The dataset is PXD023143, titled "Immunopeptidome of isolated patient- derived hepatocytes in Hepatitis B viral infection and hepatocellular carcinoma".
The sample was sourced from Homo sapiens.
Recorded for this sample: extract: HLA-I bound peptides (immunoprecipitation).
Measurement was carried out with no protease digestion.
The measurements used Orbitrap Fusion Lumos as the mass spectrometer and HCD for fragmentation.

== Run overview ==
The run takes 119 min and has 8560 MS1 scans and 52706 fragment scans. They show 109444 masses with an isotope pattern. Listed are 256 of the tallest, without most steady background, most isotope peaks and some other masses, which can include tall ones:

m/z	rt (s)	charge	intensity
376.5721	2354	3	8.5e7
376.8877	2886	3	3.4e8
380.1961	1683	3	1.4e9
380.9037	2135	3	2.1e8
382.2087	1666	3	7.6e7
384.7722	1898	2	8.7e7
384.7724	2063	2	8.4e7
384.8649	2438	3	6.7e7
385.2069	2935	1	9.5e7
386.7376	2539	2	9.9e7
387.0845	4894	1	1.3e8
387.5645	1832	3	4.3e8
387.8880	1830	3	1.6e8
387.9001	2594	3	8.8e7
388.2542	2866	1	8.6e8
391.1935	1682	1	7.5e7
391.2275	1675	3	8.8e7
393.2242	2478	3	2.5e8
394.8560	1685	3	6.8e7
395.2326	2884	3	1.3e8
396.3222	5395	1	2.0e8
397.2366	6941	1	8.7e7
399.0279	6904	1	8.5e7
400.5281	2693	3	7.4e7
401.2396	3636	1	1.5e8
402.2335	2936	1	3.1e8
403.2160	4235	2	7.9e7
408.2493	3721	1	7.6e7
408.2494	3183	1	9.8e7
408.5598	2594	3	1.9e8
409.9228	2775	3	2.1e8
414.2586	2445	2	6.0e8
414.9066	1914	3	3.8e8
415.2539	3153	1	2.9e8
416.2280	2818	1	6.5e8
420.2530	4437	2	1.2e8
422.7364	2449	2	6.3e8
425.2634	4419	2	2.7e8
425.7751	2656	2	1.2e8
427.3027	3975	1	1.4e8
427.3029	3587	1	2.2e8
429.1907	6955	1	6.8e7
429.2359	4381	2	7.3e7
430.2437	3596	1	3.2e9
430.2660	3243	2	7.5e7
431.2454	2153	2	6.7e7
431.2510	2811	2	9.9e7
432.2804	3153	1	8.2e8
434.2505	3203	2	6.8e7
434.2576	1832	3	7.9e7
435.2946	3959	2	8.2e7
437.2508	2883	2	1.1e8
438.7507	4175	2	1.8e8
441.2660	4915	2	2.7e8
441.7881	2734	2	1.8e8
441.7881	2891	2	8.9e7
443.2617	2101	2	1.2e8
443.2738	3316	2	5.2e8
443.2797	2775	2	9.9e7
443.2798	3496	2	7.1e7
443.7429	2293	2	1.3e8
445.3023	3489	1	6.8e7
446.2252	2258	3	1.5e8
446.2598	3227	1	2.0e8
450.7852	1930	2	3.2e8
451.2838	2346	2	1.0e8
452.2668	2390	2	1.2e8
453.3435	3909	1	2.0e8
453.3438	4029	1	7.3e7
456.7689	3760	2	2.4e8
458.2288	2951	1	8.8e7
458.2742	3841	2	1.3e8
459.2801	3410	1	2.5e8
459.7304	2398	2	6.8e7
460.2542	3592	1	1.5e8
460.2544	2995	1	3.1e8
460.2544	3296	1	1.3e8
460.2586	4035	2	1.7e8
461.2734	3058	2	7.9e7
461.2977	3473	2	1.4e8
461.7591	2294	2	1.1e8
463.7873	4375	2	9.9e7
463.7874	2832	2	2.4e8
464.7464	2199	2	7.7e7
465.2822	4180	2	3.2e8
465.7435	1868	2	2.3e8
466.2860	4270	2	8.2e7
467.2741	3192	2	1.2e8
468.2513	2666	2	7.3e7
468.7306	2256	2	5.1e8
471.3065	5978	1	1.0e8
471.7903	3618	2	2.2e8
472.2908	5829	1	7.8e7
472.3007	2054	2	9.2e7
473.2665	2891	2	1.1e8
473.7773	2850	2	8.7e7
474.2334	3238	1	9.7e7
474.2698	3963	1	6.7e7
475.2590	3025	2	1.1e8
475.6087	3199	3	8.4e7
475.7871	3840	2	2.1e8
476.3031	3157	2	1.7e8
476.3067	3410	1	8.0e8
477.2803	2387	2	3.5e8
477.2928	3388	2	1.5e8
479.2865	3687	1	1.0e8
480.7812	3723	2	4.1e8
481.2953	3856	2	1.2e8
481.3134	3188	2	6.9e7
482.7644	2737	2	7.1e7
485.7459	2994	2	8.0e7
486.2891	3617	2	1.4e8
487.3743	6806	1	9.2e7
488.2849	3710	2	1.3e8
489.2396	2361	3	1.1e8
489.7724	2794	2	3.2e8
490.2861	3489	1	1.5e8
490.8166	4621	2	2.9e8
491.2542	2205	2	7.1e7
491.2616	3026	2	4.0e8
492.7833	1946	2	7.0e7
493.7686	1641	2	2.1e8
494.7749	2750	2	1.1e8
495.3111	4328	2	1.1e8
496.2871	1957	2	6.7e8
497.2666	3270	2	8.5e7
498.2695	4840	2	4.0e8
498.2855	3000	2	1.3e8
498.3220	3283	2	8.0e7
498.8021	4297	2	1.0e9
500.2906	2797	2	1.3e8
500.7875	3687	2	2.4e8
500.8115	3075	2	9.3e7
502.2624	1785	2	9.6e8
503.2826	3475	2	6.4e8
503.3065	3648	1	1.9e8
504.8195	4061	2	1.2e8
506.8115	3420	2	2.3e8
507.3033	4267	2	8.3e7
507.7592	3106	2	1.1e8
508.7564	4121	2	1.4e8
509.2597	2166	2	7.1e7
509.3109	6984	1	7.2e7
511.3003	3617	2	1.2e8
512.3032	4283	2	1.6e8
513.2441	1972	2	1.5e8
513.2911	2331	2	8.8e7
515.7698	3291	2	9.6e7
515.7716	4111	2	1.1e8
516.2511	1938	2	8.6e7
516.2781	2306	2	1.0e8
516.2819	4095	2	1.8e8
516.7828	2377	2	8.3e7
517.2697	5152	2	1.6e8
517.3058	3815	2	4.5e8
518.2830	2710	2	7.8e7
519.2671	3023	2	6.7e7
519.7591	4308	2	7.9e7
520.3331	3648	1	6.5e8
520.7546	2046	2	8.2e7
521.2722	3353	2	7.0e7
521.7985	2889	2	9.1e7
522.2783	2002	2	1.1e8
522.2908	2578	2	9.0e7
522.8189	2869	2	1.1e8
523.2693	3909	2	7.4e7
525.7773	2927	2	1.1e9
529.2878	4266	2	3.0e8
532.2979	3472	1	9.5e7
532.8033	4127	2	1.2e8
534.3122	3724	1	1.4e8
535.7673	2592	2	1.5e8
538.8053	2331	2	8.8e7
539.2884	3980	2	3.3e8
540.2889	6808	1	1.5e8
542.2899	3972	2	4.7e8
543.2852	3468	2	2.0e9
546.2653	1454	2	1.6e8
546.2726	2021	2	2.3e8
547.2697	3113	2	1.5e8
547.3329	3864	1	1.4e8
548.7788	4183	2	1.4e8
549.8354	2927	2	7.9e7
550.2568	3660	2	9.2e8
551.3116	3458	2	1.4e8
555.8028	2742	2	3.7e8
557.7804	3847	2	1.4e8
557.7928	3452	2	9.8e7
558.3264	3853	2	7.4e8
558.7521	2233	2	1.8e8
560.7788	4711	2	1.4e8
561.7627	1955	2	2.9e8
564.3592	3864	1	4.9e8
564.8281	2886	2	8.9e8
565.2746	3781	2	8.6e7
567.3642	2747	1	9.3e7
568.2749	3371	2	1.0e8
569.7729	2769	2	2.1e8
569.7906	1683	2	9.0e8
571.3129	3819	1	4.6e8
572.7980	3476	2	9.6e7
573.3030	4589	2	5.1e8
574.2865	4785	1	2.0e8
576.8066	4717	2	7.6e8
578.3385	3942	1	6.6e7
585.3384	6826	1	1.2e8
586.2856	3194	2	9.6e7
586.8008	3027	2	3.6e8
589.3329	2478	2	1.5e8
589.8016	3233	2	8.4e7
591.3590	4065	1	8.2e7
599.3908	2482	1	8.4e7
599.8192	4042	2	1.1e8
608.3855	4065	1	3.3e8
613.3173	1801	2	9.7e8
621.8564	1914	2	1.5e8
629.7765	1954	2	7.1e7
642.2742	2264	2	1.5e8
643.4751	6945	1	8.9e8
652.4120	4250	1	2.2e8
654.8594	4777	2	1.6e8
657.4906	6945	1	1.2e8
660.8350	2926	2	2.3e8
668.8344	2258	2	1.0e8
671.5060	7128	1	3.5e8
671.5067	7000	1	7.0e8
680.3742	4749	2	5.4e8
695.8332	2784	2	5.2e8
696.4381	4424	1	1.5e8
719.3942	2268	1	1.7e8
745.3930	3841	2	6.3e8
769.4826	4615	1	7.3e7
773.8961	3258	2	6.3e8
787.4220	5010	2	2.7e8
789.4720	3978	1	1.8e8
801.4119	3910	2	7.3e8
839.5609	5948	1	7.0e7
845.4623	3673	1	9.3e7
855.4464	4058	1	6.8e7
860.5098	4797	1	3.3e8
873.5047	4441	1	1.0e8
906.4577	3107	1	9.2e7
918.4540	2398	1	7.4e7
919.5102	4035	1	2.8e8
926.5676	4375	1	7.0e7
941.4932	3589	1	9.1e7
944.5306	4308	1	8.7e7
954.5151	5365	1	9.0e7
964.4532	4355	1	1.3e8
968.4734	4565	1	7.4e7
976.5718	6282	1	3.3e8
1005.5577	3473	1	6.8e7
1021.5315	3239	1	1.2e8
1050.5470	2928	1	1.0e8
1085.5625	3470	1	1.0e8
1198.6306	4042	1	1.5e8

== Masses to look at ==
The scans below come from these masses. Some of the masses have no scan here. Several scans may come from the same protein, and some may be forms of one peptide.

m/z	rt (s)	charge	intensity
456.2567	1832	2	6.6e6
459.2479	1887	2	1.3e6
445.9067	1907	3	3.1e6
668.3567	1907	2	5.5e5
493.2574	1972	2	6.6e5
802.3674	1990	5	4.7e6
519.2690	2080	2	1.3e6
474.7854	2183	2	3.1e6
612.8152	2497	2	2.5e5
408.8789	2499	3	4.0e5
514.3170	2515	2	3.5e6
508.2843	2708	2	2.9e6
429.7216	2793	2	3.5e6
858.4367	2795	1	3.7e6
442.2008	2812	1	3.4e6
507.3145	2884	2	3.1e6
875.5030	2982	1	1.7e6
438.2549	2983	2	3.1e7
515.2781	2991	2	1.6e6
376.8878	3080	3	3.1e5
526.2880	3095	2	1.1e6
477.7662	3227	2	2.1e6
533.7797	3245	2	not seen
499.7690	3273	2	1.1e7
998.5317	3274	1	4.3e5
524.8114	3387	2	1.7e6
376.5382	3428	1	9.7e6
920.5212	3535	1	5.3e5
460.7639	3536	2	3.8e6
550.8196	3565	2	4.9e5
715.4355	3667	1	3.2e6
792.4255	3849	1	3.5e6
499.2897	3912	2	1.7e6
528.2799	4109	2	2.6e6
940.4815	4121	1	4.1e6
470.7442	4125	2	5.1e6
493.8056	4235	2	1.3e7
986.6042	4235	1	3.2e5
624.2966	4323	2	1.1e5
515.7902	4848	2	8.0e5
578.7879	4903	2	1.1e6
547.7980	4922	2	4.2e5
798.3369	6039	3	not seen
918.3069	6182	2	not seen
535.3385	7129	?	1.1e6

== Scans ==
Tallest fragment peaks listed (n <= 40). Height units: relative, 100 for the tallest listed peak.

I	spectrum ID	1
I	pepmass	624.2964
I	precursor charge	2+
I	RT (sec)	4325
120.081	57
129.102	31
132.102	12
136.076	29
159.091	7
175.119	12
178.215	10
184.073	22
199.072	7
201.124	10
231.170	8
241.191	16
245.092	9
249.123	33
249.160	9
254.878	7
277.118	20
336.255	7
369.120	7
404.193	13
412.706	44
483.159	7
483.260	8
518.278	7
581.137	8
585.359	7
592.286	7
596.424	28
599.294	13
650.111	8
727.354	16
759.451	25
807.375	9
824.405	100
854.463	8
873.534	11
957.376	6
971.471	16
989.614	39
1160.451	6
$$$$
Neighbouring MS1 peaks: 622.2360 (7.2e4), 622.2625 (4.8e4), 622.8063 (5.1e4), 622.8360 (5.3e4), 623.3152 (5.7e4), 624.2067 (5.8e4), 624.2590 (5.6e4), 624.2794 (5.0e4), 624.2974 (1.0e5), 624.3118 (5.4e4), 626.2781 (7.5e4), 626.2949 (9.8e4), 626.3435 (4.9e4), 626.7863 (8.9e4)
Assignment: EFFPQNYFR
ID confidence: 98%
Alternatives: -
From: Telomere length regulation protein TEL2 homolog (TELO2, Q9Y4R8)
Fragment matches:
imm. F	120.08
imm. Y	136.08
y1	175.12
a2	249.12
b2	277.12
y6-NH3²⁺	404.19
y6²⁺	412.71
y4	599.29
y5	727.35
y6-NH3	807.38
y6	824.41
y7	971.47

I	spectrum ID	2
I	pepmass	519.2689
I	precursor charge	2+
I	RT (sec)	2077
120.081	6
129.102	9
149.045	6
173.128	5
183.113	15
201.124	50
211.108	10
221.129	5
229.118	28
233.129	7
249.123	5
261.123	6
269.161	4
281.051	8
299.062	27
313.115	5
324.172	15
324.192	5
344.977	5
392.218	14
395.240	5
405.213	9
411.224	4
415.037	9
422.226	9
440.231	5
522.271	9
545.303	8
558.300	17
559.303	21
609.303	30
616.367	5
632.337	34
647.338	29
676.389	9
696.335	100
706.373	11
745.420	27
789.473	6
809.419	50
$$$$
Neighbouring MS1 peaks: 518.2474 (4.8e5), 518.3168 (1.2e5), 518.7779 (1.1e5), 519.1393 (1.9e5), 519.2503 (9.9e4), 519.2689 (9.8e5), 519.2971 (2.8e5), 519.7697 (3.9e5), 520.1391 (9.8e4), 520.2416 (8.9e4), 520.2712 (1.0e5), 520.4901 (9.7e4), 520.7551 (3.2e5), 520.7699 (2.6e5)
Assignment: EVISSM[+15.9949]RTV
ID confidence: 99%
Alternatives: -
From: Bile salt export pump (ABCB11, O95342)
Fragment matches:
a2	201.12
b2-H2O	211.11
b2	229.12
b3-H2O	324.19
y7²⁺	405.21
b4-H2O	411.22
y4	522.27
y5-CH4SO	545.30
y5	609.30
y6-CH4SO	632.34
y6	696.34
y7-CH4SO	745.42
y7	809.42

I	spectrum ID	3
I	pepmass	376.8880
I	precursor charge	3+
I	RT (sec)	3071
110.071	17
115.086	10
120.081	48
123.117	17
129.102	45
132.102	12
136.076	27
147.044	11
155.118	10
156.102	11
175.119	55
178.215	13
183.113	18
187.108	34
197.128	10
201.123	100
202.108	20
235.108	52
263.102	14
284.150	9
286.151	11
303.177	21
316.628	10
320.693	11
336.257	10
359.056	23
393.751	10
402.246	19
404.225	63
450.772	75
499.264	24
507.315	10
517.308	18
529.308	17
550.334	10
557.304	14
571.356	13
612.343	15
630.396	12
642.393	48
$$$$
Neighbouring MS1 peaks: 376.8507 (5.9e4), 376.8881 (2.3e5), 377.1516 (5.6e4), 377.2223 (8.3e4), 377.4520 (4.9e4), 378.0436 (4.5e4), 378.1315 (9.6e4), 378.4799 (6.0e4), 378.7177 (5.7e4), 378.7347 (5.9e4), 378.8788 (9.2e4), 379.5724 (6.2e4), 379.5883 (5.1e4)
Assignment: DLNRLITQR
ID confidence: 99%
Alternatives: -
From: Cytoplasmic FMR1-interacting protein 1 (CYFIP1, Q7L576) (or a close relative)
Fragment matches:
y1	175.12
a2	201.12
y2-NH3	286.15
y2	303.18
y6²⁺	393.75
y3	404.23
y7²⁺	450.77
b4	499.26
y8²⁺	507.32
y4	517.31
b5	612.34
y5	630.40

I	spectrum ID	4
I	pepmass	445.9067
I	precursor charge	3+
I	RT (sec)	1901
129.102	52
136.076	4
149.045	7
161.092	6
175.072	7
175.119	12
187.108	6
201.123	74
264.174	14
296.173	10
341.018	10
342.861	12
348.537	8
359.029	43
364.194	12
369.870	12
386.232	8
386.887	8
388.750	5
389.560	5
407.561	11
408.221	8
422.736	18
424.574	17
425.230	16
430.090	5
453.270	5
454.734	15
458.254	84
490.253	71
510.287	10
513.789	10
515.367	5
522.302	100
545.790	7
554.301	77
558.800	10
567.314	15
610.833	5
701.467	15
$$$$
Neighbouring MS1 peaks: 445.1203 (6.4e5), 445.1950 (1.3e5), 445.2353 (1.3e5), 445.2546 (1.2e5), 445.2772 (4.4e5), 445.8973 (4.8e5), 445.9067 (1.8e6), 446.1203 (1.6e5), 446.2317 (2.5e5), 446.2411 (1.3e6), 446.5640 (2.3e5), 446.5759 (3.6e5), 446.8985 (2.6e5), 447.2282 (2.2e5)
Assignment: DIKASTEM[+15.9949]RLR
ID confidence: 99%
Alternatives: -
From: THUMP domain-containing protein 1 (THUMPD1, Q9NXG2)
Fragment matches:
y1	175.12
a2	201.12
y4-CH4SO²⁺	264.17
y4²⁺	296.17
y9³⁺	369.87
y10³⁺	407.56
y7-CH4SO²⁺	422.74
prec-CH4SO³⁺	424.57
y7²⁺	454.73
y8-CH4SO²⁺	458.25
y8²⁺	490.25
y9-CH4SO²⁺	522.30
y9-NH3²⁺	545.79
y9²⁺	554.30

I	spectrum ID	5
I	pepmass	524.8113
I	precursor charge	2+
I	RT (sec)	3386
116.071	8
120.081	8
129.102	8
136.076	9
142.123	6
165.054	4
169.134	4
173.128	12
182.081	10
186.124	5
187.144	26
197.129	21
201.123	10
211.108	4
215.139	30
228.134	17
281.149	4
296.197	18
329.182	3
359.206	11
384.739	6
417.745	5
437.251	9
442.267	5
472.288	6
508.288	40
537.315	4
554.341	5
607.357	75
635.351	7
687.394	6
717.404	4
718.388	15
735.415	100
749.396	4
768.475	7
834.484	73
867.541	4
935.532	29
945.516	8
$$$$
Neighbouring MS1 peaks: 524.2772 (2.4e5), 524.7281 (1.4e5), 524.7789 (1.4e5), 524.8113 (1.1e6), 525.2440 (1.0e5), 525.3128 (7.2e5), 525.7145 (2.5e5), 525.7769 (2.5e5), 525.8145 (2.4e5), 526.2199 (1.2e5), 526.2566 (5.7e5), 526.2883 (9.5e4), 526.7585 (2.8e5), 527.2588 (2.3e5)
Assignment: LTVQVARVY
ID confidence: 99%
Alternatives: -
From: Cilia- and flagella-associated protein 298 (CFAP298, P57076)
Fragment matches:
imm. Y	136.08
int. TV-CO	173.13
y1	182.08
a2	187.14
b2-H2O	197.13
int. TV	201.12
b2	215.14
int. VQ	228.13
y2	281.15
b3-H2O	296.20
int. TVQ	329.18
b7²⁺	384.74
y7²⁺	417.75
y3	437.25
b4	442.27
y4	508.29
y5	607.36
y6-NH3	718.39
y6	735.42
b7	768.48
y7	834.48
b8	867.54
y8	935.53

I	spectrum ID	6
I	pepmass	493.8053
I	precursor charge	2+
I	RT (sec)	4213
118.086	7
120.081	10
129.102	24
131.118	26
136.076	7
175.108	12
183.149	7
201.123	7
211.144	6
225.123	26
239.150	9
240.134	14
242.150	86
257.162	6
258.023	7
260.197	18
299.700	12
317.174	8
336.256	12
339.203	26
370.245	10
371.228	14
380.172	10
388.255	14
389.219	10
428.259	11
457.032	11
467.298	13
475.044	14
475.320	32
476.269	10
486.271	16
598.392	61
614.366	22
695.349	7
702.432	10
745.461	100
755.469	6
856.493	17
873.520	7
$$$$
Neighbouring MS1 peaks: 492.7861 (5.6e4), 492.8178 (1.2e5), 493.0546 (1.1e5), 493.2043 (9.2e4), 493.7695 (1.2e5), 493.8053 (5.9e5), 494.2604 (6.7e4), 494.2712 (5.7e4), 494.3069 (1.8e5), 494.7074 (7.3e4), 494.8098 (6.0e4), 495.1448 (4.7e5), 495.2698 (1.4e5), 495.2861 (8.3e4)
Assignment: IQFPIQKI
ID confidence: 99%
Alternatives: -
From: SURP and G-patch domain-containing protein 2 (SUGP2, Q8IX01)
Fragment matches:
imm. F	120.08
int. PI-CO	183.15
int. PI	211.14
b2-NH3	225.12
b2	242.15
int. QK	257.16
y2	260.20
y5²⁺	299.70
int. PIQ	339.20
y3-H2O	370.25
y3-NH3	371.23
y3	388.26
b3	389.22
b7²⁺	428.26
int. PIQK	467.30
b4	486.27
y5	598.39
y6	745.46
y7-NH3	856.49
y7	873.52

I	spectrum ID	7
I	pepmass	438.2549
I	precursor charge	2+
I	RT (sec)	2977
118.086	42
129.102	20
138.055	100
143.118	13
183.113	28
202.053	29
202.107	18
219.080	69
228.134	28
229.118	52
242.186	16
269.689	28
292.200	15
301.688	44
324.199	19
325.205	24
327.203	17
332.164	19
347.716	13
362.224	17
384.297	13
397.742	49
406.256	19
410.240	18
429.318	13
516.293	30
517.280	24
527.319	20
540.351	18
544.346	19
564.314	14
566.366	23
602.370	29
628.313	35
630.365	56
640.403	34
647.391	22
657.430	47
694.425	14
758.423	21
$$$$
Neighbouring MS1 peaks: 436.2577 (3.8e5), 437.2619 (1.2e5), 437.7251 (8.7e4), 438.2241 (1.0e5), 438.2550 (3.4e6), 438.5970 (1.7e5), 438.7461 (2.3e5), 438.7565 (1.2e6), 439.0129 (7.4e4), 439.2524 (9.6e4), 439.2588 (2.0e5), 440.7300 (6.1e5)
Assignment: AM[+15.9949]IKGLQV
ID confidence: 99%
Alternatives: -
From: Cytoplasmic FMR1-interacting protein 1 (CYFIP1, Q7L576) (or a close relative)
Fragment matches:
y1	118.09
b2	219.08
y2-H2O	228.13
y2-NH3	229.12
b3	332.16
prec-CH4SO²⁺	406.26
b5	517.28
y5-NH3	527.32
y5	544.35
b6-CH4SO	566.37
a6	602.37
b6	630.37
y6-NH3	640.40
y6	657.43
b7-CH4SO	694.43
b7	758.42

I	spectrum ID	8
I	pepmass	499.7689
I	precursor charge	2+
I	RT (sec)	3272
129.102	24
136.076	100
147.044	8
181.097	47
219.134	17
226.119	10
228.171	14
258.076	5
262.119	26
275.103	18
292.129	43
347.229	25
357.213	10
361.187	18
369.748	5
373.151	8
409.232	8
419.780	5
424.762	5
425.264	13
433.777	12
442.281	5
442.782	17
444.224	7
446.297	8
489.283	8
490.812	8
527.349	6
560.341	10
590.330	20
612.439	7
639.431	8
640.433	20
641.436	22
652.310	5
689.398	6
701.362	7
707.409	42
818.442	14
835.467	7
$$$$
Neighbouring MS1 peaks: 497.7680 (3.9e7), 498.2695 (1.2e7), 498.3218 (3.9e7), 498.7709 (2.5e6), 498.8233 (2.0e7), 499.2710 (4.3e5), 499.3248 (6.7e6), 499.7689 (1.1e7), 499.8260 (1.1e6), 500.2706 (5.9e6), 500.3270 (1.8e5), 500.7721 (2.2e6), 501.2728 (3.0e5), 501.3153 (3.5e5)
Assignment: YQFNVKTV
ID confidence: 99%
Alternatives: -
From: Receptor-type tyrosine-protein phosphatase beta (PTPRB, P23467)
Fragment matches:
imm. Y	136.08
y2	219.13
int. VK	228.17
int. FN	262.12
b2-NH3	275.10
b2	292.13
y3	347.23
int. FNV	361.19
y7-H2O²⁺	409.23
y4	446.30
int. FNVK	489.28
y5	560.34
b5	652.31
y6-H2O	689.40
y6	707.41
y7-NH3	818.44
y7	835.47

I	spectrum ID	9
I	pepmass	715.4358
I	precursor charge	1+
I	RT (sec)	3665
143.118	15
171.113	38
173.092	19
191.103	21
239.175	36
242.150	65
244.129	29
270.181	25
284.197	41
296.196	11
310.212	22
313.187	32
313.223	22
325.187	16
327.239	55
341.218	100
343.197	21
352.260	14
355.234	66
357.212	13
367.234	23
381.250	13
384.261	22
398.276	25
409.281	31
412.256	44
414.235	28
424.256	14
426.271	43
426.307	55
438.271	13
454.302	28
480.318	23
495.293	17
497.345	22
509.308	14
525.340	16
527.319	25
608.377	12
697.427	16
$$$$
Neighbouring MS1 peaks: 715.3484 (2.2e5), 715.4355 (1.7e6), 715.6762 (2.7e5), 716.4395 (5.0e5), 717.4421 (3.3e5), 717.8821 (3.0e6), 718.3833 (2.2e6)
Assignment: GIIAAVTA
ID confidence: 80%
Alternatives: VALGLATA, 5%
More than one sequence is compatible with the scan.
Fragment matches for the leading candidate:
a2	143.12
b2	171.11
y2-H2O	173.09
y2	191.10
int. AAV	242.15
b3	284.20
a4	327.24
y4-H2O	343.20
b4	355.23
a5	398.28
y5-H2O	414.24
b5	426.27
a6	497.35
b6	525.34
y6-H2O	527.32
b7-H2O	608.38
prec-H2O	697.43

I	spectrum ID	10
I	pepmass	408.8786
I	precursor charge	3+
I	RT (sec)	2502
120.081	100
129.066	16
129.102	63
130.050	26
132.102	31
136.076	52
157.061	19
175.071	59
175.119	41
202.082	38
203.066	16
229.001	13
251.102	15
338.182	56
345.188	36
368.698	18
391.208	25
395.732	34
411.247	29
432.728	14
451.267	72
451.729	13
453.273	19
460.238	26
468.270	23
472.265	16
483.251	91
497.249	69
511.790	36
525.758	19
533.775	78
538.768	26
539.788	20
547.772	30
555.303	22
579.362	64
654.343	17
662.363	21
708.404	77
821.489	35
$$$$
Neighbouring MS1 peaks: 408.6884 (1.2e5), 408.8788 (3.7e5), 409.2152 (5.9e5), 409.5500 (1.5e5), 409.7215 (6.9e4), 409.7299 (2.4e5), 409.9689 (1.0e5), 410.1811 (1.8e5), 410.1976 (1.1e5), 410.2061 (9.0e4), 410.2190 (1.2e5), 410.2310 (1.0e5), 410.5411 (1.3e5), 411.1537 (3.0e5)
Assignment: DSSNLEKIYR
ID confidence: 99%
Alternatives: -
From: Serine/threonine-protein kinase SIK1 (SIK1, P57059)
Fragment matches:
imm. Y	136.08
a2	175.07
y1	175.12
int. SN	202.08
b2	203.07
y2	338.18
y6²⁺	411.25
y3	451.27
y7²⁺	468.27
y8²⁺	511.79
b9²⁺	525.76
y9²⁺	555.30
y4	579.36
y5	708.40
y6	821.49

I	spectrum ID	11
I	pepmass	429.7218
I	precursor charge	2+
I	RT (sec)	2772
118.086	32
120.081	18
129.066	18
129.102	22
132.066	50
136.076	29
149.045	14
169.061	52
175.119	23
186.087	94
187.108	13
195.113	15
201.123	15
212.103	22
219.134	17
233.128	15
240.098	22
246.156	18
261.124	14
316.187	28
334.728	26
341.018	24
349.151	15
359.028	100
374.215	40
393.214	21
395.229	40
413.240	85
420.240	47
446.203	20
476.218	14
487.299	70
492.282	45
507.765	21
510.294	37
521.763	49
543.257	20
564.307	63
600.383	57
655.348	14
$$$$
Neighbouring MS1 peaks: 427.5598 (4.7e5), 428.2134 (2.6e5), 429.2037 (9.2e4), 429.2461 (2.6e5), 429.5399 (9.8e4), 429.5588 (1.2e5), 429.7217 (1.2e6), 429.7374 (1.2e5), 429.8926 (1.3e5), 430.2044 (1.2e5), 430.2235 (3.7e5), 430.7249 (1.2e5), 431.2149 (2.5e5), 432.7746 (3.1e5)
Assignment: GQYPPPTV
ID confidence: 99%
Alternatives: -
From: Zinc finger MIZ domain-containing protein 1 (ZMIZ1, Q9ULJ6)
Fragment matches:
y1	118.09
imm. Y	136.08
b2-NH3	169.06
b2	186.09
int. PP	195.11
y2-H2O	201.12
y2	219.13
int. YP-CO	233.13
int. YP	261.12
y3	316.19
b3	349.15
int. PPPT	393.21
y4-H2O	395.23
y4	413.24
b4	446.20
y5-H2O	492.28
y5	510.29
b5	543.26
y6-H2O	655.35

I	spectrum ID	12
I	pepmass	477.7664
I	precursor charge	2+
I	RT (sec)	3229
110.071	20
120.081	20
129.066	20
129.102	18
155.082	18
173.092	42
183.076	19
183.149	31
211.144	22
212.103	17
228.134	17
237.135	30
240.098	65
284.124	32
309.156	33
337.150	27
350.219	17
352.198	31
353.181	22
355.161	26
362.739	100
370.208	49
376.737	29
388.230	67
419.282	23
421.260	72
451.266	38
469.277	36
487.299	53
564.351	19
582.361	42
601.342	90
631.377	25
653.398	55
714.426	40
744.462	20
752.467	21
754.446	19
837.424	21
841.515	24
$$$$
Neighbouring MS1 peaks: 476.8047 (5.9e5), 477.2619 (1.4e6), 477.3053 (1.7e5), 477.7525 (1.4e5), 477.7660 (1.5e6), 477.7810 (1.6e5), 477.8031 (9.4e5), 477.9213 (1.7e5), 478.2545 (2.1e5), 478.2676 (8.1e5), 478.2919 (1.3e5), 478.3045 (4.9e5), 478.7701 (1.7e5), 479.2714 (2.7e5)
Assignment: EATALVHTL
ID confidence: 99%
Alternatives: -
From: Putative GTP-binding protein 6 (GTPBP6, O43824)
Fragment matches:
imm. H	110.07
a2	173.09
b2-H2O	183.08
b3-H2O	284.12
int. LVH	350.22
y3-H2O	352.20
b4-H2O	355.16
y3	370.21
y4-H2O	451.27
y4	469.28
y5-H2O	564.35
y5	582.36
y6	653.40
y7	754.45

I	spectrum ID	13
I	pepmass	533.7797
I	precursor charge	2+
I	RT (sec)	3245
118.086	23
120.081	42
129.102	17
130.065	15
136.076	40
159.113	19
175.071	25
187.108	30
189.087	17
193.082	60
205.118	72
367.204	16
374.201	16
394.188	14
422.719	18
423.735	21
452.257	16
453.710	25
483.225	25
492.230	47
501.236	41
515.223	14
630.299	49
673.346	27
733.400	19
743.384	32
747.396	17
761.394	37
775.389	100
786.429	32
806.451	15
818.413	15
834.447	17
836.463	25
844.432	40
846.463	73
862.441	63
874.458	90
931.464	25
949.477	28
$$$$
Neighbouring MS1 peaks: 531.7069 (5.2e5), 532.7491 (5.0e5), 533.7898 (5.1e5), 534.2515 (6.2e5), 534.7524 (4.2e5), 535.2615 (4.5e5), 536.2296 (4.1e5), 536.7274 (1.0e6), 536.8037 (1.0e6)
Assignment: ETFRNLTSV
ID confidence: 90%
Alternatives: -
From: Zinc finger protein 69 (ZNF69, Q9UC07)
Fragment matches:
y1	118.09
imm. F	120.08
y2-H2O	187.11
y2	205.12
b7-H2O²⁺	422.72
b5-H2O	630.30
a6	733.40
b6-H2O	743.38
b6	761.39
a7	834.45
y7	836.46
b7-H2O	844.43
b7	862.44
b8-H2O	931.46
b8	949.48

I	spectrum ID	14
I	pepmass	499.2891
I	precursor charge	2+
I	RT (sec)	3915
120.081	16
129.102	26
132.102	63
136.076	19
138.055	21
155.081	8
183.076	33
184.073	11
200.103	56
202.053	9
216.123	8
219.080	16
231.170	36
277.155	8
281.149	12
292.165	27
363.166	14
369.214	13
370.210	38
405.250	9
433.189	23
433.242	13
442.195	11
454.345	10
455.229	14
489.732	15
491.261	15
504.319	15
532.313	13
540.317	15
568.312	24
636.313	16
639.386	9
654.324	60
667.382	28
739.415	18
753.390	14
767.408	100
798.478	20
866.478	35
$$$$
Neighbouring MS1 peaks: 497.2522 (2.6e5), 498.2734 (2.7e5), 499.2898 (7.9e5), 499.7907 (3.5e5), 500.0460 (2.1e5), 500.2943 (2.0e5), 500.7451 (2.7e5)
Assignment: AQYKYIVI
ID confidence: 99%
Alternatives: -
From: Transmembrane protein 11, mitochondrial (TMEM11, P17152)
Fragment matches:
y1	132.10
imm. Y	136.08
b2-NH3	183.08
b2	200.10
y2	231.17
int. YI	277.16
int. YK	292.17
b3	363.17
int. KYI	405.25
int. YKY	455.23
b4	491.26
int. KYIV	504.32
int. YKYI	568.31
b5-H2O	636.31
b5	654.32
a6	739.42
b6	767.41
y6	798.48
b7	866.48

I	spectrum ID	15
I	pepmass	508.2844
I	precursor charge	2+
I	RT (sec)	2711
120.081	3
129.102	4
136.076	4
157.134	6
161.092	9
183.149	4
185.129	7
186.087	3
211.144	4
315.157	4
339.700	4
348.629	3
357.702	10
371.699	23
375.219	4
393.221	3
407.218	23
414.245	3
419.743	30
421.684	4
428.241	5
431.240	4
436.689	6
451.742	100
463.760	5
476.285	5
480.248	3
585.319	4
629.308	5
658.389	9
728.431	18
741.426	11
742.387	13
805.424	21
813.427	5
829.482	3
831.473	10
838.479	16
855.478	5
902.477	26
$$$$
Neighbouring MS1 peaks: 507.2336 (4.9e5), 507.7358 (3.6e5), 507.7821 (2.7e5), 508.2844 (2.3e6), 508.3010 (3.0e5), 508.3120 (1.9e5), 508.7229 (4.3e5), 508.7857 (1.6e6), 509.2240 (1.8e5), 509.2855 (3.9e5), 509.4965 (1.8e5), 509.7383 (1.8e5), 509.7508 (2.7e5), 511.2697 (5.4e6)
Assignment: IPM[+15.9949]ERVIAA
ID confidence: 99%
Alternatives: -
From: Bile salt export pump (ABCB11, O95342)
Fragment matches:
int. IA-CO	157.13
y2	161.09
a2	183.15
int. IA	185.13
b2	211.14
b6²⁺	371.70
y8-CH4SO²⁺	419.74
b7²⁺	428.24
y8²⁺	451.74
b8²⁺	463.76
prec-CH4SO²⁺	476.29
int. PM[+15.9949]ERV	629.31
y6	658.39
y7-CH4SO	741.43
b6	742.39
y7	805.42
y8-CH4SO	838.48
b7	855.48
y8	902.48

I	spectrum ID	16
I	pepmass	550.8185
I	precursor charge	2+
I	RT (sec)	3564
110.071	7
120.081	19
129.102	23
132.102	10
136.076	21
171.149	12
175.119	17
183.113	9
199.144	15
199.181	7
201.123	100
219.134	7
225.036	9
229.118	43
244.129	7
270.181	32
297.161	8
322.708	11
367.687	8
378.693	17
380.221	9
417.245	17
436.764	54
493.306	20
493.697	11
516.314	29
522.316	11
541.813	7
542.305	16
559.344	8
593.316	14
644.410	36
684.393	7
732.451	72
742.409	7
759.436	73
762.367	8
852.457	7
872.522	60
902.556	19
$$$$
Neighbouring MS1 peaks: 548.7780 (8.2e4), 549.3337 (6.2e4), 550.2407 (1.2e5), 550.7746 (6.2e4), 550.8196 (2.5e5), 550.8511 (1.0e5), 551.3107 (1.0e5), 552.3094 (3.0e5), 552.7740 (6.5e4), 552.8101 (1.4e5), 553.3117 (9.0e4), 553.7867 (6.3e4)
Assignment: DILDKVIER
ID confidence: 99%
Alternatives: -
From: Protein TALPID3 (KIAA0586, Q9BVV6)
Fragment matches:
y1	175.12
a2	201.12
b2	229.12
int. DK	244.13
y5²⁺	322.71
y6²⁺	380.22
y3	417.25
y7²⁺	436.76
y8²⁺	493.31
y4	516.31
prec-H2O²⁺	541.81
prec-NH3²⁺	542.31
y5	644.41
b6	684.39
y6-NH3	742.41
y6	759.44
y7	872.52
Likely also present: VVAVPLPLHR, 2+, precursor 550.85. Ions: b2 199.14, b3 270.18, y4 522.32, y6 732.45, y8 902.56

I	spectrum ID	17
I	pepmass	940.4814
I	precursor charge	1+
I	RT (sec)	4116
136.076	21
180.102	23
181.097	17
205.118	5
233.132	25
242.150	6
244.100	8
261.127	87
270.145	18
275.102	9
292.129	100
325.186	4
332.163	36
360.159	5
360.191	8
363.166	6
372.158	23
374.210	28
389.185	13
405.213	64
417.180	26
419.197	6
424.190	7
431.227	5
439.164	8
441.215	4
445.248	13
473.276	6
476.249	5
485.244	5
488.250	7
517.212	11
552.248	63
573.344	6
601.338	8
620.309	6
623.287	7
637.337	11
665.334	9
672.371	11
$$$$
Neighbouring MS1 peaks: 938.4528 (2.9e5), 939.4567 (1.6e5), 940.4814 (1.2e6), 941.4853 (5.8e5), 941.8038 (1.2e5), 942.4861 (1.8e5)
Assignment: YQIM[+15.9949]IASV
ID confidence: 99%
Alternatives: -
From: Receptor-type tyrosine-protein phosphatase beta (PTPRB, P23467)
Fragment matches:
imm. Y	136.08
y2	205.12
b2	292.13
int. M[+15.9949]IA	332.16
int. IM[+15.9949]I	374.21
int. QIM[+15.9949]	389.19
b3	405.21
int. M[+15.9949]IAS	419.20
int. IM[+15.9949]IA	445.25
b4-CH4SO	488.25
b4	552.25
b5-CH4SO	601.34
a5	637.34
b5	665.33
b6-CH4SO	672.37

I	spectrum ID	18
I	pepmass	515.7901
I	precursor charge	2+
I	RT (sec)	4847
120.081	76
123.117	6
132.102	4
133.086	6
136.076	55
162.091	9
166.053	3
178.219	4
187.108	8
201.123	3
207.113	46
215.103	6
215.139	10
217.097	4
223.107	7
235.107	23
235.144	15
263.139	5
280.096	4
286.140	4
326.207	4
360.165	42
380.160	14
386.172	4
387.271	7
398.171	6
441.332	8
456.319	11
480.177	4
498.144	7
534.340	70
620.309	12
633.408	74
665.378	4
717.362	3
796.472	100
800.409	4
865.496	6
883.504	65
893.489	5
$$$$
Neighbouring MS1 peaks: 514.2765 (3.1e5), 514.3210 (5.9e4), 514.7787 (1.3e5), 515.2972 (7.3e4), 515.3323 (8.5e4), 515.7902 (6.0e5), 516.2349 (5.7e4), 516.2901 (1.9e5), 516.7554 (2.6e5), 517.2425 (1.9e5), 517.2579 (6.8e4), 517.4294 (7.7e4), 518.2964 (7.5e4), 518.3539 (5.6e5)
Assignment: FSYVFRVI
ID confidence: 99%
Alternatives: -
From: Bile salt export pump (ABCB11, O95342)
Fragment matches:
imm. F	120.08
y1	132.10
imm. Y	136.08
a2	207.11
b2-H2O	217.10
b2	235.11
int. YV-CO	235.14
int. YV	263.14
b3-H2O	380.16
y3	387.27
b3	398.17
y4	534.34
y5	633.41
y6	796.47
b6	800.41
y7-H2O	865.50
y7	883.50

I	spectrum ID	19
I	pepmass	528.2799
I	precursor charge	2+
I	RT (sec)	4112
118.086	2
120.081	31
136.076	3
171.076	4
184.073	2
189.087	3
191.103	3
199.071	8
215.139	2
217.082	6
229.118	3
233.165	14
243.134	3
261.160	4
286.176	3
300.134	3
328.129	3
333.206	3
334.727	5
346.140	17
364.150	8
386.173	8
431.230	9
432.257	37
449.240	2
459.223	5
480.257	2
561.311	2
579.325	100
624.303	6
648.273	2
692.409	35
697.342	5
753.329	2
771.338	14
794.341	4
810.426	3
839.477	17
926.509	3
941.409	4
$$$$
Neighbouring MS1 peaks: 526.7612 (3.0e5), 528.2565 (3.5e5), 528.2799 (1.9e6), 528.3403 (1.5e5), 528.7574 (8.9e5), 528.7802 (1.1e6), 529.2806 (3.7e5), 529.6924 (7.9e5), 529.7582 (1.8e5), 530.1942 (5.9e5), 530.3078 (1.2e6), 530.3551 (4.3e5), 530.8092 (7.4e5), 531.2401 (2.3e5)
Assignment: ESFIFGRTV
ID confidence: 99%
Alternatives: -
From: Receptor-type tyrosine-protein phosphatase beta (PTPRB, P23467)
Fragment matches:
y1	118.09
imm. F	120.08
a2	189.09
b2-H2O	199.07
b2	217.08
int. FI-CO	233.17
int. FI	261.16
b3-H2O	346.14
b3	364.15
y4	432.26
b4-H2O	459.22
y5-H2O	561.31
y5	579.33
b5	624.30
y6	692.41
y7	839.48
y8	926.51

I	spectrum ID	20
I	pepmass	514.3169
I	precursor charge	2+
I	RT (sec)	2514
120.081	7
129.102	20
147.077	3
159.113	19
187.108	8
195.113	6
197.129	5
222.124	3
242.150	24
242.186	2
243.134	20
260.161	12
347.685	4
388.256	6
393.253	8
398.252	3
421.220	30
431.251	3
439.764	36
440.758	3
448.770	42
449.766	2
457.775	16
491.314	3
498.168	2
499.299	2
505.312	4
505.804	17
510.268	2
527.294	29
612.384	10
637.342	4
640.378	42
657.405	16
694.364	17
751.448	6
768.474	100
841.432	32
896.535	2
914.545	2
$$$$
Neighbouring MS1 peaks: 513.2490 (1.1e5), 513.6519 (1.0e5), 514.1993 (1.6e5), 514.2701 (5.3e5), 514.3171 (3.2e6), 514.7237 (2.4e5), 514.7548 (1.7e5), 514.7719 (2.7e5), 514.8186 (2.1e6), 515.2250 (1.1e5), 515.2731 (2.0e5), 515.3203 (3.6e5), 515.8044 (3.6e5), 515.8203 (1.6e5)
Assignment: RQLEIKQI
ID confidence: 55%
Alternatives: RIEQLKQL, 30%
More than one sequence is compatible with the scan.
Fragment matches for the leading candidate:
y2-H2O	242.15
int. IK	242.19
y2-NH3	243.13
y2	260.16
y3	388.26
b3	398.25
b7-H2O²⁺	439.76
b7²⁺	448.77
a4	499.30
prec-H2O²⁺	505.31
prec-NH3²⁺	505.80
b4-NH3	510.27
b4	527.29
a5	612.38
b5	640.38
b6-NH3	751.45
b6	768.47
b7	896.54

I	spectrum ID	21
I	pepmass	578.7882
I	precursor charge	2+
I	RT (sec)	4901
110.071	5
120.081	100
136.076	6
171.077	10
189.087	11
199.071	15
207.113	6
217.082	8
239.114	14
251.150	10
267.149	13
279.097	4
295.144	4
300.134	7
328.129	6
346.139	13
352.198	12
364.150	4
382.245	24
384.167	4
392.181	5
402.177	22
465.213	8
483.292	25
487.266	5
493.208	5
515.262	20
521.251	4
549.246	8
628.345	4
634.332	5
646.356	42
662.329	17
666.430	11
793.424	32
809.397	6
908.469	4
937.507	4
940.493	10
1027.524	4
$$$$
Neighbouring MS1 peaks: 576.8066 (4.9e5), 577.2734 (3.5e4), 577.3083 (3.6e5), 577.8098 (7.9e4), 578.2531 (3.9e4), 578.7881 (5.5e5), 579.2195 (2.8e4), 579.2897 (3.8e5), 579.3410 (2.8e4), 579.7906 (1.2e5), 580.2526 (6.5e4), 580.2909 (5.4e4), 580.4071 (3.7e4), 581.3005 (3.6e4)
Assignment: ESFFYTHLI
ID confidence: 99%
Alternatives: -
From: Cytoplasmic FMR1-interacting protein 1 (CYFIP1, Q7L576)
Fragment matches:
imm. H	110.07
imm. F	120.08
imm. Y	136.08
a2	189.09
b2-H2O	199.07
b2	217.08
int. TH	239.11
int. HL	251.15
int. FF-CO	267.15
int. FF	295.14
b3-H2O	346.14
int. THL	352.20
b3	364.15
y3	382.25
int. YTH-H2O	384.17
int. YTH	402.18
y4	483.29
b4-H2O	493.21
int. YTHL	515.26
int. FYTH	549.25
y5-H2O	628.35
y5	646.36
y6	793.42
y7	940.49
y8	1027.52

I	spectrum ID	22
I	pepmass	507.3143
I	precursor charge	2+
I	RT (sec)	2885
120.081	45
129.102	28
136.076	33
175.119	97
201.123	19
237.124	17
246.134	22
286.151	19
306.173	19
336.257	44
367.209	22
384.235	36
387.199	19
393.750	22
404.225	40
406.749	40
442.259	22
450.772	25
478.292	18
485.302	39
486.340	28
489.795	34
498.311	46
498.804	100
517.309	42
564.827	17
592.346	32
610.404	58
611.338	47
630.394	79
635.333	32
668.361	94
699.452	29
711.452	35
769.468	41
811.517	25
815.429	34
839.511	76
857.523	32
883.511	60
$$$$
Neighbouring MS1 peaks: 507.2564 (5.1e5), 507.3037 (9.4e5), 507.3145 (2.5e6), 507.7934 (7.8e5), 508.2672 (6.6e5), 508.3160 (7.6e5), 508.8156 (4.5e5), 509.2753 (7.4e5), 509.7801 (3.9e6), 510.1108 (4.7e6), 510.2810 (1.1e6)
Compared with scan 3, this peptide measures about 115.03 Da lighter. Recurring here: scan 3's y1, y3, y4, y5, y6²⁺ and y7²⁺. Moved by the same mass: that scan's b4 to 384.24 (b3 here).
Assignment: LNRLITQR
ID confidence: 99%
Alternatives: -
From: Cytoplasmic FMR1-interacting protein 1 (CYFIP1, Q7L576) (or a close relative)
Fragment matches:
y1	175.12
y2-NH3	286.15
b3-NH3	367.21
b3	384.24
y3-NH3	387.20
y6²⁺	393.75
y3	404.23
y7-NH3²⁺	442.26
y7²⁺	450.77
prec-H2O²⁺	498.31
prec-NH3²⁺	498.80
y4	517.31
b5	610.40
y5	630.39
b6	711.45
y6-NH3	769.47
a7	811.52
b7	839.51
y7-NH3	883.51

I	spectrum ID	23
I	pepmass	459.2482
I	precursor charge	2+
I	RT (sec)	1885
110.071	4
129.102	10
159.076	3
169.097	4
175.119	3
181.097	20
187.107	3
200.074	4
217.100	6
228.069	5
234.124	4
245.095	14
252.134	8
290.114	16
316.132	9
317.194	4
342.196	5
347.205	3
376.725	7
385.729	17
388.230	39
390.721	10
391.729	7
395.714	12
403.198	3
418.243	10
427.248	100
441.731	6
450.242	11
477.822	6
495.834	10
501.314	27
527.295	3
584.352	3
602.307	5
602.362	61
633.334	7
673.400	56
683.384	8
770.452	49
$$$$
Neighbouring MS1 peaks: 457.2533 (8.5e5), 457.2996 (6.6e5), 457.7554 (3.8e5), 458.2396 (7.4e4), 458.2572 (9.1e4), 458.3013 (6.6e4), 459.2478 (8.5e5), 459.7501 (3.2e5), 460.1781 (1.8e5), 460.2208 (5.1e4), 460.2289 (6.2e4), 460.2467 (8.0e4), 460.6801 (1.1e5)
Assignment: M[+15.9949]PATLARAA
ID confidence: 99%
Alternatives: -
From: Tapasin (TAPBP, O15533)
Fragment matches:
int. PA	169.10
b2-CH4SO	181.10
a2	217.10
b2	245.10
b3-CH4SO	252.13
b3	316.13
y3	317.19
y8-H2O²⁺	376.73
y8²⁺	385.73
y4	388.23
prec-CH4SO²⁺	427.25
prec-H2O²⁺	450.24
y5	501.31
y6-H2O	584.35
y6	602.36
y7	673.40
y8	770.45

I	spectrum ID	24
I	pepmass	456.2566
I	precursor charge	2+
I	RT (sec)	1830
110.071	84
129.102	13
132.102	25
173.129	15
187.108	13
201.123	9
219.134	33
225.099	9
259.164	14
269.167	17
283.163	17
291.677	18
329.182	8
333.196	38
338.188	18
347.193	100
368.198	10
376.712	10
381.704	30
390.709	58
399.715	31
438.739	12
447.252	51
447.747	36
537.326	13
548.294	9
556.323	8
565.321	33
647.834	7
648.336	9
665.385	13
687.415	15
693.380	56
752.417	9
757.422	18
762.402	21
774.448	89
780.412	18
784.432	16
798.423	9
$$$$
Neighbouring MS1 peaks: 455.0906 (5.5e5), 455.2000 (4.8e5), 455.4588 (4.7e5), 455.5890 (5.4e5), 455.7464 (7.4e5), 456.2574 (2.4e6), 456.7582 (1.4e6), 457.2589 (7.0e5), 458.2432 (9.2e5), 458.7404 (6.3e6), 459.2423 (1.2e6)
Assignment: HSRALQSI
ID confidence: 99%
Alternatives: -
From: ATP-dependent zinc metalloprotease YME1L1 (YME1L1, Q96TA2)
Fragment matches:
imm. H	110.07
y1	132.10
y2-H2O	201.12
y2	219.13
b2	225.10
b5²⁺	283.16
y3-H2O	329.18
b6-H2O²⁺	338.19
y3	347.19
b7-H2O²⁺	381.70
b7²⁺	390.71
prec-H2O²⁺	447.25
prec-NH3²⁺	447.75
a5	537.33
b5-NH3	548.29
b5	565.32
a6	665.39
y6	687.42
b6	693.38
a7	752.42
y7-NH3	757.42
b7-H2O	762.40
y7	774.45
b7	780.41

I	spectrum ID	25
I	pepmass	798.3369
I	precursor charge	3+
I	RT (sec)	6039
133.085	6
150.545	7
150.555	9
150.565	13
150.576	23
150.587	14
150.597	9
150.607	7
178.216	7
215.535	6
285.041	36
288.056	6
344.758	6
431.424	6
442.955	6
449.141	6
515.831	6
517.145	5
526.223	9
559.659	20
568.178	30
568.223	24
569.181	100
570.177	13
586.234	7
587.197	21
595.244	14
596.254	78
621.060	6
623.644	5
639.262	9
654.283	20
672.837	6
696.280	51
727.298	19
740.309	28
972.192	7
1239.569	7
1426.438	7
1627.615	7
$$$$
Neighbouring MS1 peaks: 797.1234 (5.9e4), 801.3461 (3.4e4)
Assignment: unassigned

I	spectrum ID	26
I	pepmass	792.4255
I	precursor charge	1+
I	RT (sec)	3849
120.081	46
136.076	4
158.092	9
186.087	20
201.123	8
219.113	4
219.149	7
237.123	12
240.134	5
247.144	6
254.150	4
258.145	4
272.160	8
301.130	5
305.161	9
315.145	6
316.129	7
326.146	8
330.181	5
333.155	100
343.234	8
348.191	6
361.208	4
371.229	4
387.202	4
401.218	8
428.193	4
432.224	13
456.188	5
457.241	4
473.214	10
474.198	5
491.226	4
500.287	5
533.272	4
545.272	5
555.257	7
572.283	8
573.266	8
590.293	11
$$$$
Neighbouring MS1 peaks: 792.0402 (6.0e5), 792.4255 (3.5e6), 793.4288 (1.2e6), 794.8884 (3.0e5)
Assignment: NAFVTGIA
ID confidence: 99%
Alternatives: -
From: Cytoplasmic FMR1-interacting protein 1 (CYFIP1, Q7L576) (or a close relative)
Fragment matches:
imm. F	120.08
a2	158.09
b2	186.09
int. VT	201.12
int. AF	219.11
int. FV-CO	219.15
int. VTG-H2O	240.13
int. FV	247.14
int. TGI-H2O	254.15
int. VTG	258.15
int. TGI	272.16
a3	305.16
int. FVT-H2O	330.18
b3	333.16
int. FVT	348.19
y4	361.21
int. VTGI	371.23
b4	432.22
b5	533.27
b6-H2O	572.28
b6-NH3	573.27
b6	590.29

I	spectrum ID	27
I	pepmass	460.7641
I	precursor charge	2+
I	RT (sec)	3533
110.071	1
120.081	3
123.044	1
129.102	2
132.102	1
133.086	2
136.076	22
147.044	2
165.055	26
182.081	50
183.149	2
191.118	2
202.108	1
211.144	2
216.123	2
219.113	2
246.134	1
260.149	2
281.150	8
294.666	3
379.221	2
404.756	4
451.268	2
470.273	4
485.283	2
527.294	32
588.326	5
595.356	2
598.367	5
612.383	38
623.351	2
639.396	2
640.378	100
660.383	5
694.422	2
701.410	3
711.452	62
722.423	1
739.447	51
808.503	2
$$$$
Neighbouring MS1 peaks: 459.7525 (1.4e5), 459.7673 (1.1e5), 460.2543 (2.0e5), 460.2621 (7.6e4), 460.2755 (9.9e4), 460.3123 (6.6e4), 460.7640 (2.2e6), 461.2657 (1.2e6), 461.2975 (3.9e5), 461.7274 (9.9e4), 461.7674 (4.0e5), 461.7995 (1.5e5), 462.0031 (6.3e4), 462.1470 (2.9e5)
Assignment: RALEGLVY
ID confidence: 98%
Alternatives: -
From: Telomere length regulation protein TEL2 homolog (TELO2, Q9Y4R8)
Fragment matches:
imm. Y	136.08
y1	182.08
y2	281.15
b4	470.27
b5	527.29
a6	612.38
b6-NH3	623.35
b6	640.38
a7	711.45
b7-NH3	722.42
b7	739.45

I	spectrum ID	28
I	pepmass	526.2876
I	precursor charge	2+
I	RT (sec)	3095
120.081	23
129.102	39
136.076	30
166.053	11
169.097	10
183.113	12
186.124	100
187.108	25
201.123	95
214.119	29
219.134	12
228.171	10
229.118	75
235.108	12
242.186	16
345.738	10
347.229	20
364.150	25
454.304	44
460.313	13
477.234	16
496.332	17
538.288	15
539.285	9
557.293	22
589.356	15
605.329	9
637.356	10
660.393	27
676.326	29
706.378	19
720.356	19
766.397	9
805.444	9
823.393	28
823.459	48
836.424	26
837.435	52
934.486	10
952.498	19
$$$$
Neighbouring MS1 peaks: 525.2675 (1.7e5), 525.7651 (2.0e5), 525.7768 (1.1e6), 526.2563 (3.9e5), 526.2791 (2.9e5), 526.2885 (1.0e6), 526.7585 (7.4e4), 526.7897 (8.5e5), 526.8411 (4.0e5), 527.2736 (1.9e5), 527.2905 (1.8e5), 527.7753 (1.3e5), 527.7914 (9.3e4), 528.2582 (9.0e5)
Assignment: VEYAELKTV
ID confidence: 99%
Alternatives: -
From: Cytoplasmic FMR1-interacting protein 1 (CYFIP1, Q7L576)
Fragment matches:
imm. Y	136.08
a2	201.12
y2	219.13
b2	229.12
y3	347.23
int. EYA	364.15
y4	460.31
int. YAEL	477.23
y5	589.36
y6	660.39
y7-H2O	805.44
y7	823.46
b8	934.49
y8	952.50

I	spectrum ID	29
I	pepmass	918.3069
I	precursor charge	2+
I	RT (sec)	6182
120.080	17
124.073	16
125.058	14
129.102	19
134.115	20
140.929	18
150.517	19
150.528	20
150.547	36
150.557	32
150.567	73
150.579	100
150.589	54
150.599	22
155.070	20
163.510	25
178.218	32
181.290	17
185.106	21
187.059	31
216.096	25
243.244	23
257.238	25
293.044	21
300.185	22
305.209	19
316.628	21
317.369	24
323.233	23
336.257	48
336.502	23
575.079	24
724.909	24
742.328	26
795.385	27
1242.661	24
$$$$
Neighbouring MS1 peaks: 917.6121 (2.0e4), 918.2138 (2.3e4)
Assignment: unassigned

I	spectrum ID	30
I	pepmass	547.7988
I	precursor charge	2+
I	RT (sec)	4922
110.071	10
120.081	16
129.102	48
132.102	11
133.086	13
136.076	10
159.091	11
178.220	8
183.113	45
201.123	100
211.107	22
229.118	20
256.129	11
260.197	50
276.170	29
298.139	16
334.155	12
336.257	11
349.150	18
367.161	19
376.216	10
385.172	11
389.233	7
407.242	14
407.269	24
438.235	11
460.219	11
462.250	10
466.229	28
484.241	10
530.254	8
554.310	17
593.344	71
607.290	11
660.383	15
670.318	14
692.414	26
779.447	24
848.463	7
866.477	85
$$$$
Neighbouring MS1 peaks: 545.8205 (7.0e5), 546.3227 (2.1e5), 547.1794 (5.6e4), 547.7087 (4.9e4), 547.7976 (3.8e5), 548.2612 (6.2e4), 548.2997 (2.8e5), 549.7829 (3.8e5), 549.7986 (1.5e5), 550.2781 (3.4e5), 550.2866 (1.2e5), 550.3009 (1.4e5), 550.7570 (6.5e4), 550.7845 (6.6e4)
Assignment: EVSSVWFKL
ID confidence: 99%
Alternatives: -
From: Protein FAM91A1 (FAM91A1, Q658Y4)
Fragment matches:
imm. F	120.08
y1	132.10
imm. W	159.09
a2	201.12
b2-H2O	211.11
b2	229.12
y2	260.20
int. FK	276.17
b3-H2O	298.14
int. WF	334.16
b4-H2O	385.17
y3	407.27
int. SSVW	460.22
int. WFK	462.25
b5-H2O	484.24
y4	593.34
b6-H2O	670.32
y5	692.41
y6	779.45
y7-H2O	848.46
y7	866.48

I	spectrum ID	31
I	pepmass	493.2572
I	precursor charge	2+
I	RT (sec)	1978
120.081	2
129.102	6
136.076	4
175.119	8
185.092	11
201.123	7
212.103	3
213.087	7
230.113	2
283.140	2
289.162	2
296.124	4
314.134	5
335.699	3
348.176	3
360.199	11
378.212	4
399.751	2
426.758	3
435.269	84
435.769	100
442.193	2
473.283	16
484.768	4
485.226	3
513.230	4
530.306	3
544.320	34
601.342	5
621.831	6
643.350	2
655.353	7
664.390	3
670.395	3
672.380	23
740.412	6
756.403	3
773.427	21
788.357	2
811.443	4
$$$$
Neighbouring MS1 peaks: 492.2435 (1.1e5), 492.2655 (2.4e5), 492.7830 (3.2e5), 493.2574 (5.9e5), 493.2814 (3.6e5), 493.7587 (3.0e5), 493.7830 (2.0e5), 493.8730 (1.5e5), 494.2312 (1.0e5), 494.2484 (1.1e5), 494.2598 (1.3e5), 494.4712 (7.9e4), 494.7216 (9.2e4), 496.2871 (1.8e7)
Assignment: DPTQAIANR
ID confidence: 99%
Alternatives: -
From: Retinoblastoma-like protein 2 (RBL2, Q08999)
Fragment matches:
y1	175.12
a2	185.09
b2	213.09
y2	289.16
b3-H2O	296.12
b3	314.13
y3	360.20
y7-H2O²⁺	378.21
b4	442.19
y4	473.28
b5	513.23
y5	544.32
y6-NH3	655.35
y6	672.38
y7-NH3	756.40
y7	773.43

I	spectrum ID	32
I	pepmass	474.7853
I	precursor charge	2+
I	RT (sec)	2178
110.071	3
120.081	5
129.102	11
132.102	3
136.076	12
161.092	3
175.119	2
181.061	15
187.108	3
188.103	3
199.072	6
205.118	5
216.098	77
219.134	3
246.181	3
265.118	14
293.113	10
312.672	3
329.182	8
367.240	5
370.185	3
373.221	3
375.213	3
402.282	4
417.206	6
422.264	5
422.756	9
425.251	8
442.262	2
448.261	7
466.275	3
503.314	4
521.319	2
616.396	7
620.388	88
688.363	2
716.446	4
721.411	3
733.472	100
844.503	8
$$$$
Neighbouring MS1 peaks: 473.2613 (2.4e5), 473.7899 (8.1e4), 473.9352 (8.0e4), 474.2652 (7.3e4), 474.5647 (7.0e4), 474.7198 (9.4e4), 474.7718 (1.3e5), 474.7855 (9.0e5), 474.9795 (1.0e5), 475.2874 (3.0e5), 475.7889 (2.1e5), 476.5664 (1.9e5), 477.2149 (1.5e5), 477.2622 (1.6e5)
Assignment: SQIFARKV
ID confidence: 99%
Alternatives: -
From: TIR domain-containing adapter molecule 1 (TICAM1, Q8IUC6)
Fragment matches:
imm. F	120.08
a2	188.10
b2-NH3	199.07
b2	216.10
y2	246.18
b3	329.18
y6²⁺	367.24
int. FAR	375.21
y3	402.28
y7-NH3²⁺	422.76
prec-NH3²⁺	466.28
y5	620.39
y6-NH3	716.45
y6	733.47
y7-NH3	844.50

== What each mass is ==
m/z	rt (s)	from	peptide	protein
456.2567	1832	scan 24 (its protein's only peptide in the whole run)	HSRALQSI	YME1L1 (rests on one peptide)
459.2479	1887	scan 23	M[+15.9949]PATLARAA	TAPBP
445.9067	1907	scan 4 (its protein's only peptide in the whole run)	DIKASTEM[+15.9949]RLR	THUMPD1 (rests on one peptide)
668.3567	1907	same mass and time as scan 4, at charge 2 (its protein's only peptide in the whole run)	DIKASTEM[+15.9949]RLR	THUMPD1 (rests on one peptide)
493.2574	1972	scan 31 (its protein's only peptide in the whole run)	DPTQAIANR	RBL2 (rests on one peptide)
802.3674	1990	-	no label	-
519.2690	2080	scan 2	EVISSM[+15.9949]RTV	ABCB11
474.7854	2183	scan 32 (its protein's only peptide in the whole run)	SQIFARKV	TICAM1 (rests on one peptide)
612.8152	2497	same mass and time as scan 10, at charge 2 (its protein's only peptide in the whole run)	DSSNLEKIYR	SIK1 (rests on one peptide)
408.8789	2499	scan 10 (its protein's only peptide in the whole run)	DSSNLEKIYR	SIK1 (rests on one peptide)
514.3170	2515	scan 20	RQLEIKQI (uncertain)	-
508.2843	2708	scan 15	IPM[+15.9949]ERVIAA	ABCB11
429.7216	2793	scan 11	GQYPPPTV	ZMIZ1
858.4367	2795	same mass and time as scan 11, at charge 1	GQYPPPTV	ZMIZ1
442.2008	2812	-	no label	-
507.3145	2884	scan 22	LNRLITQR	CYFIP1 (or a close relative)
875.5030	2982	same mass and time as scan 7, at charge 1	AM[+15.9949]IKGLQV	CYFIP1 (or a close relative)
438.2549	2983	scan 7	AM[+15.9949]IKGLQV	CYFIP1 (or a close relative)
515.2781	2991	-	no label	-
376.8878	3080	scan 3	DLNRLITQR	CYFIP1 (or a close relative)
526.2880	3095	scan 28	VEYAELKTV	CYFIP1
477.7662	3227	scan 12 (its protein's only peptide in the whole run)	EATALVHTL	GTPBP6 (rests on one peptide)
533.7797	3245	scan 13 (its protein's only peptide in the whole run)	ETFRNLTSV	ZNF69 (rests on one peptide)
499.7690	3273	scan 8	YQFNVKTV	PTPRB
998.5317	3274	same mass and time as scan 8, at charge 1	YQFNVKTV	PTPRB
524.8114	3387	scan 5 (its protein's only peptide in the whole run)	LTVQVARVY	CFAP298 (rests on one peptide)
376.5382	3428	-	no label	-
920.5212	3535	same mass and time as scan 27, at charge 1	RALEGLVY	TELO2
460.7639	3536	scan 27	RALEGLVY	TELO2
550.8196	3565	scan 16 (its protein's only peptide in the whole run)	DILDKVIER	KIAA0586 (rests on one peptide)
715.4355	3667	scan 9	GIIAAVTA (uncertain)	-
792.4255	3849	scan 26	NAFVTGIA	CYFIP1 (or a close relative)
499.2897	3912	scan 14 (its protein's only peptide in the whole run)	AQYKYIVI	TMEM11 (rests on one peptide)
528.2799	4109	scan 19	ESFIFGRTV	PTPRB
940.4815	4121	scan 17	YQIM[+15.9949]IASV	PTPRB
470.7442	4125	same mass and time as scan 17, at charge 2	YQIM[+15.9949]IASV	PTPRB
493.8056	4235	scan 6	IQFPIQKI	SUGP2
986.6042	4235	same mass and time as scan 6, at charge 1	IQFPIQKI	SUGP2
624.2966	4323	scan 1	EFFPQNYFR	TELO2
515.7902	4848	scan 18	FSYVFRVI	ABCB11
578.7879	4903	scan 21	ESFFYTHLI	CYFIP1
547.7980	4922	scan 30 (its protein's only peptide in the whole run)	EVSSVWFKL	FAM91A1 (rests on one peptide)
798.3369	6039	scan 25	no label	-
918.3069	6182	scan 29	no label	-
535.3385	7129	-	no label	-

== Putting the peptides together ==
- Scans 1 and 27: 2 peptides of Telomere length regulation protein TEL2 homolog (TELO2, Q9Y4R8). These scans cover residues 178-186 and 536-543 of its 837 residues.
- Scans 2, 15 and 18: 3 peptides of Bile salt export pump (ABCB11, O95342). These scans cover residues 283-291, 1014-1021 and 1183-1191 of its 1321 residues.
- Scans 3, 7, 21, 22, 26 and 28: 6 peptides of Cytoplasmic FMR1-interacting protein 1 (CYFIP1, Q7L576). These scans cover residues 50-57, 456-463, 598-606, 763-771 and 984-992 of its 1253 residues. 4 of the peptides could also come from a close relative.
- Scans 8, 17 and 19: 3 peptides of Receptor-type tyrosine-protein phosphatase beta (PTPRB, P23467). These scans cover residues 972-979, 1164-1172 and 1328-1335 of its 1997 residues.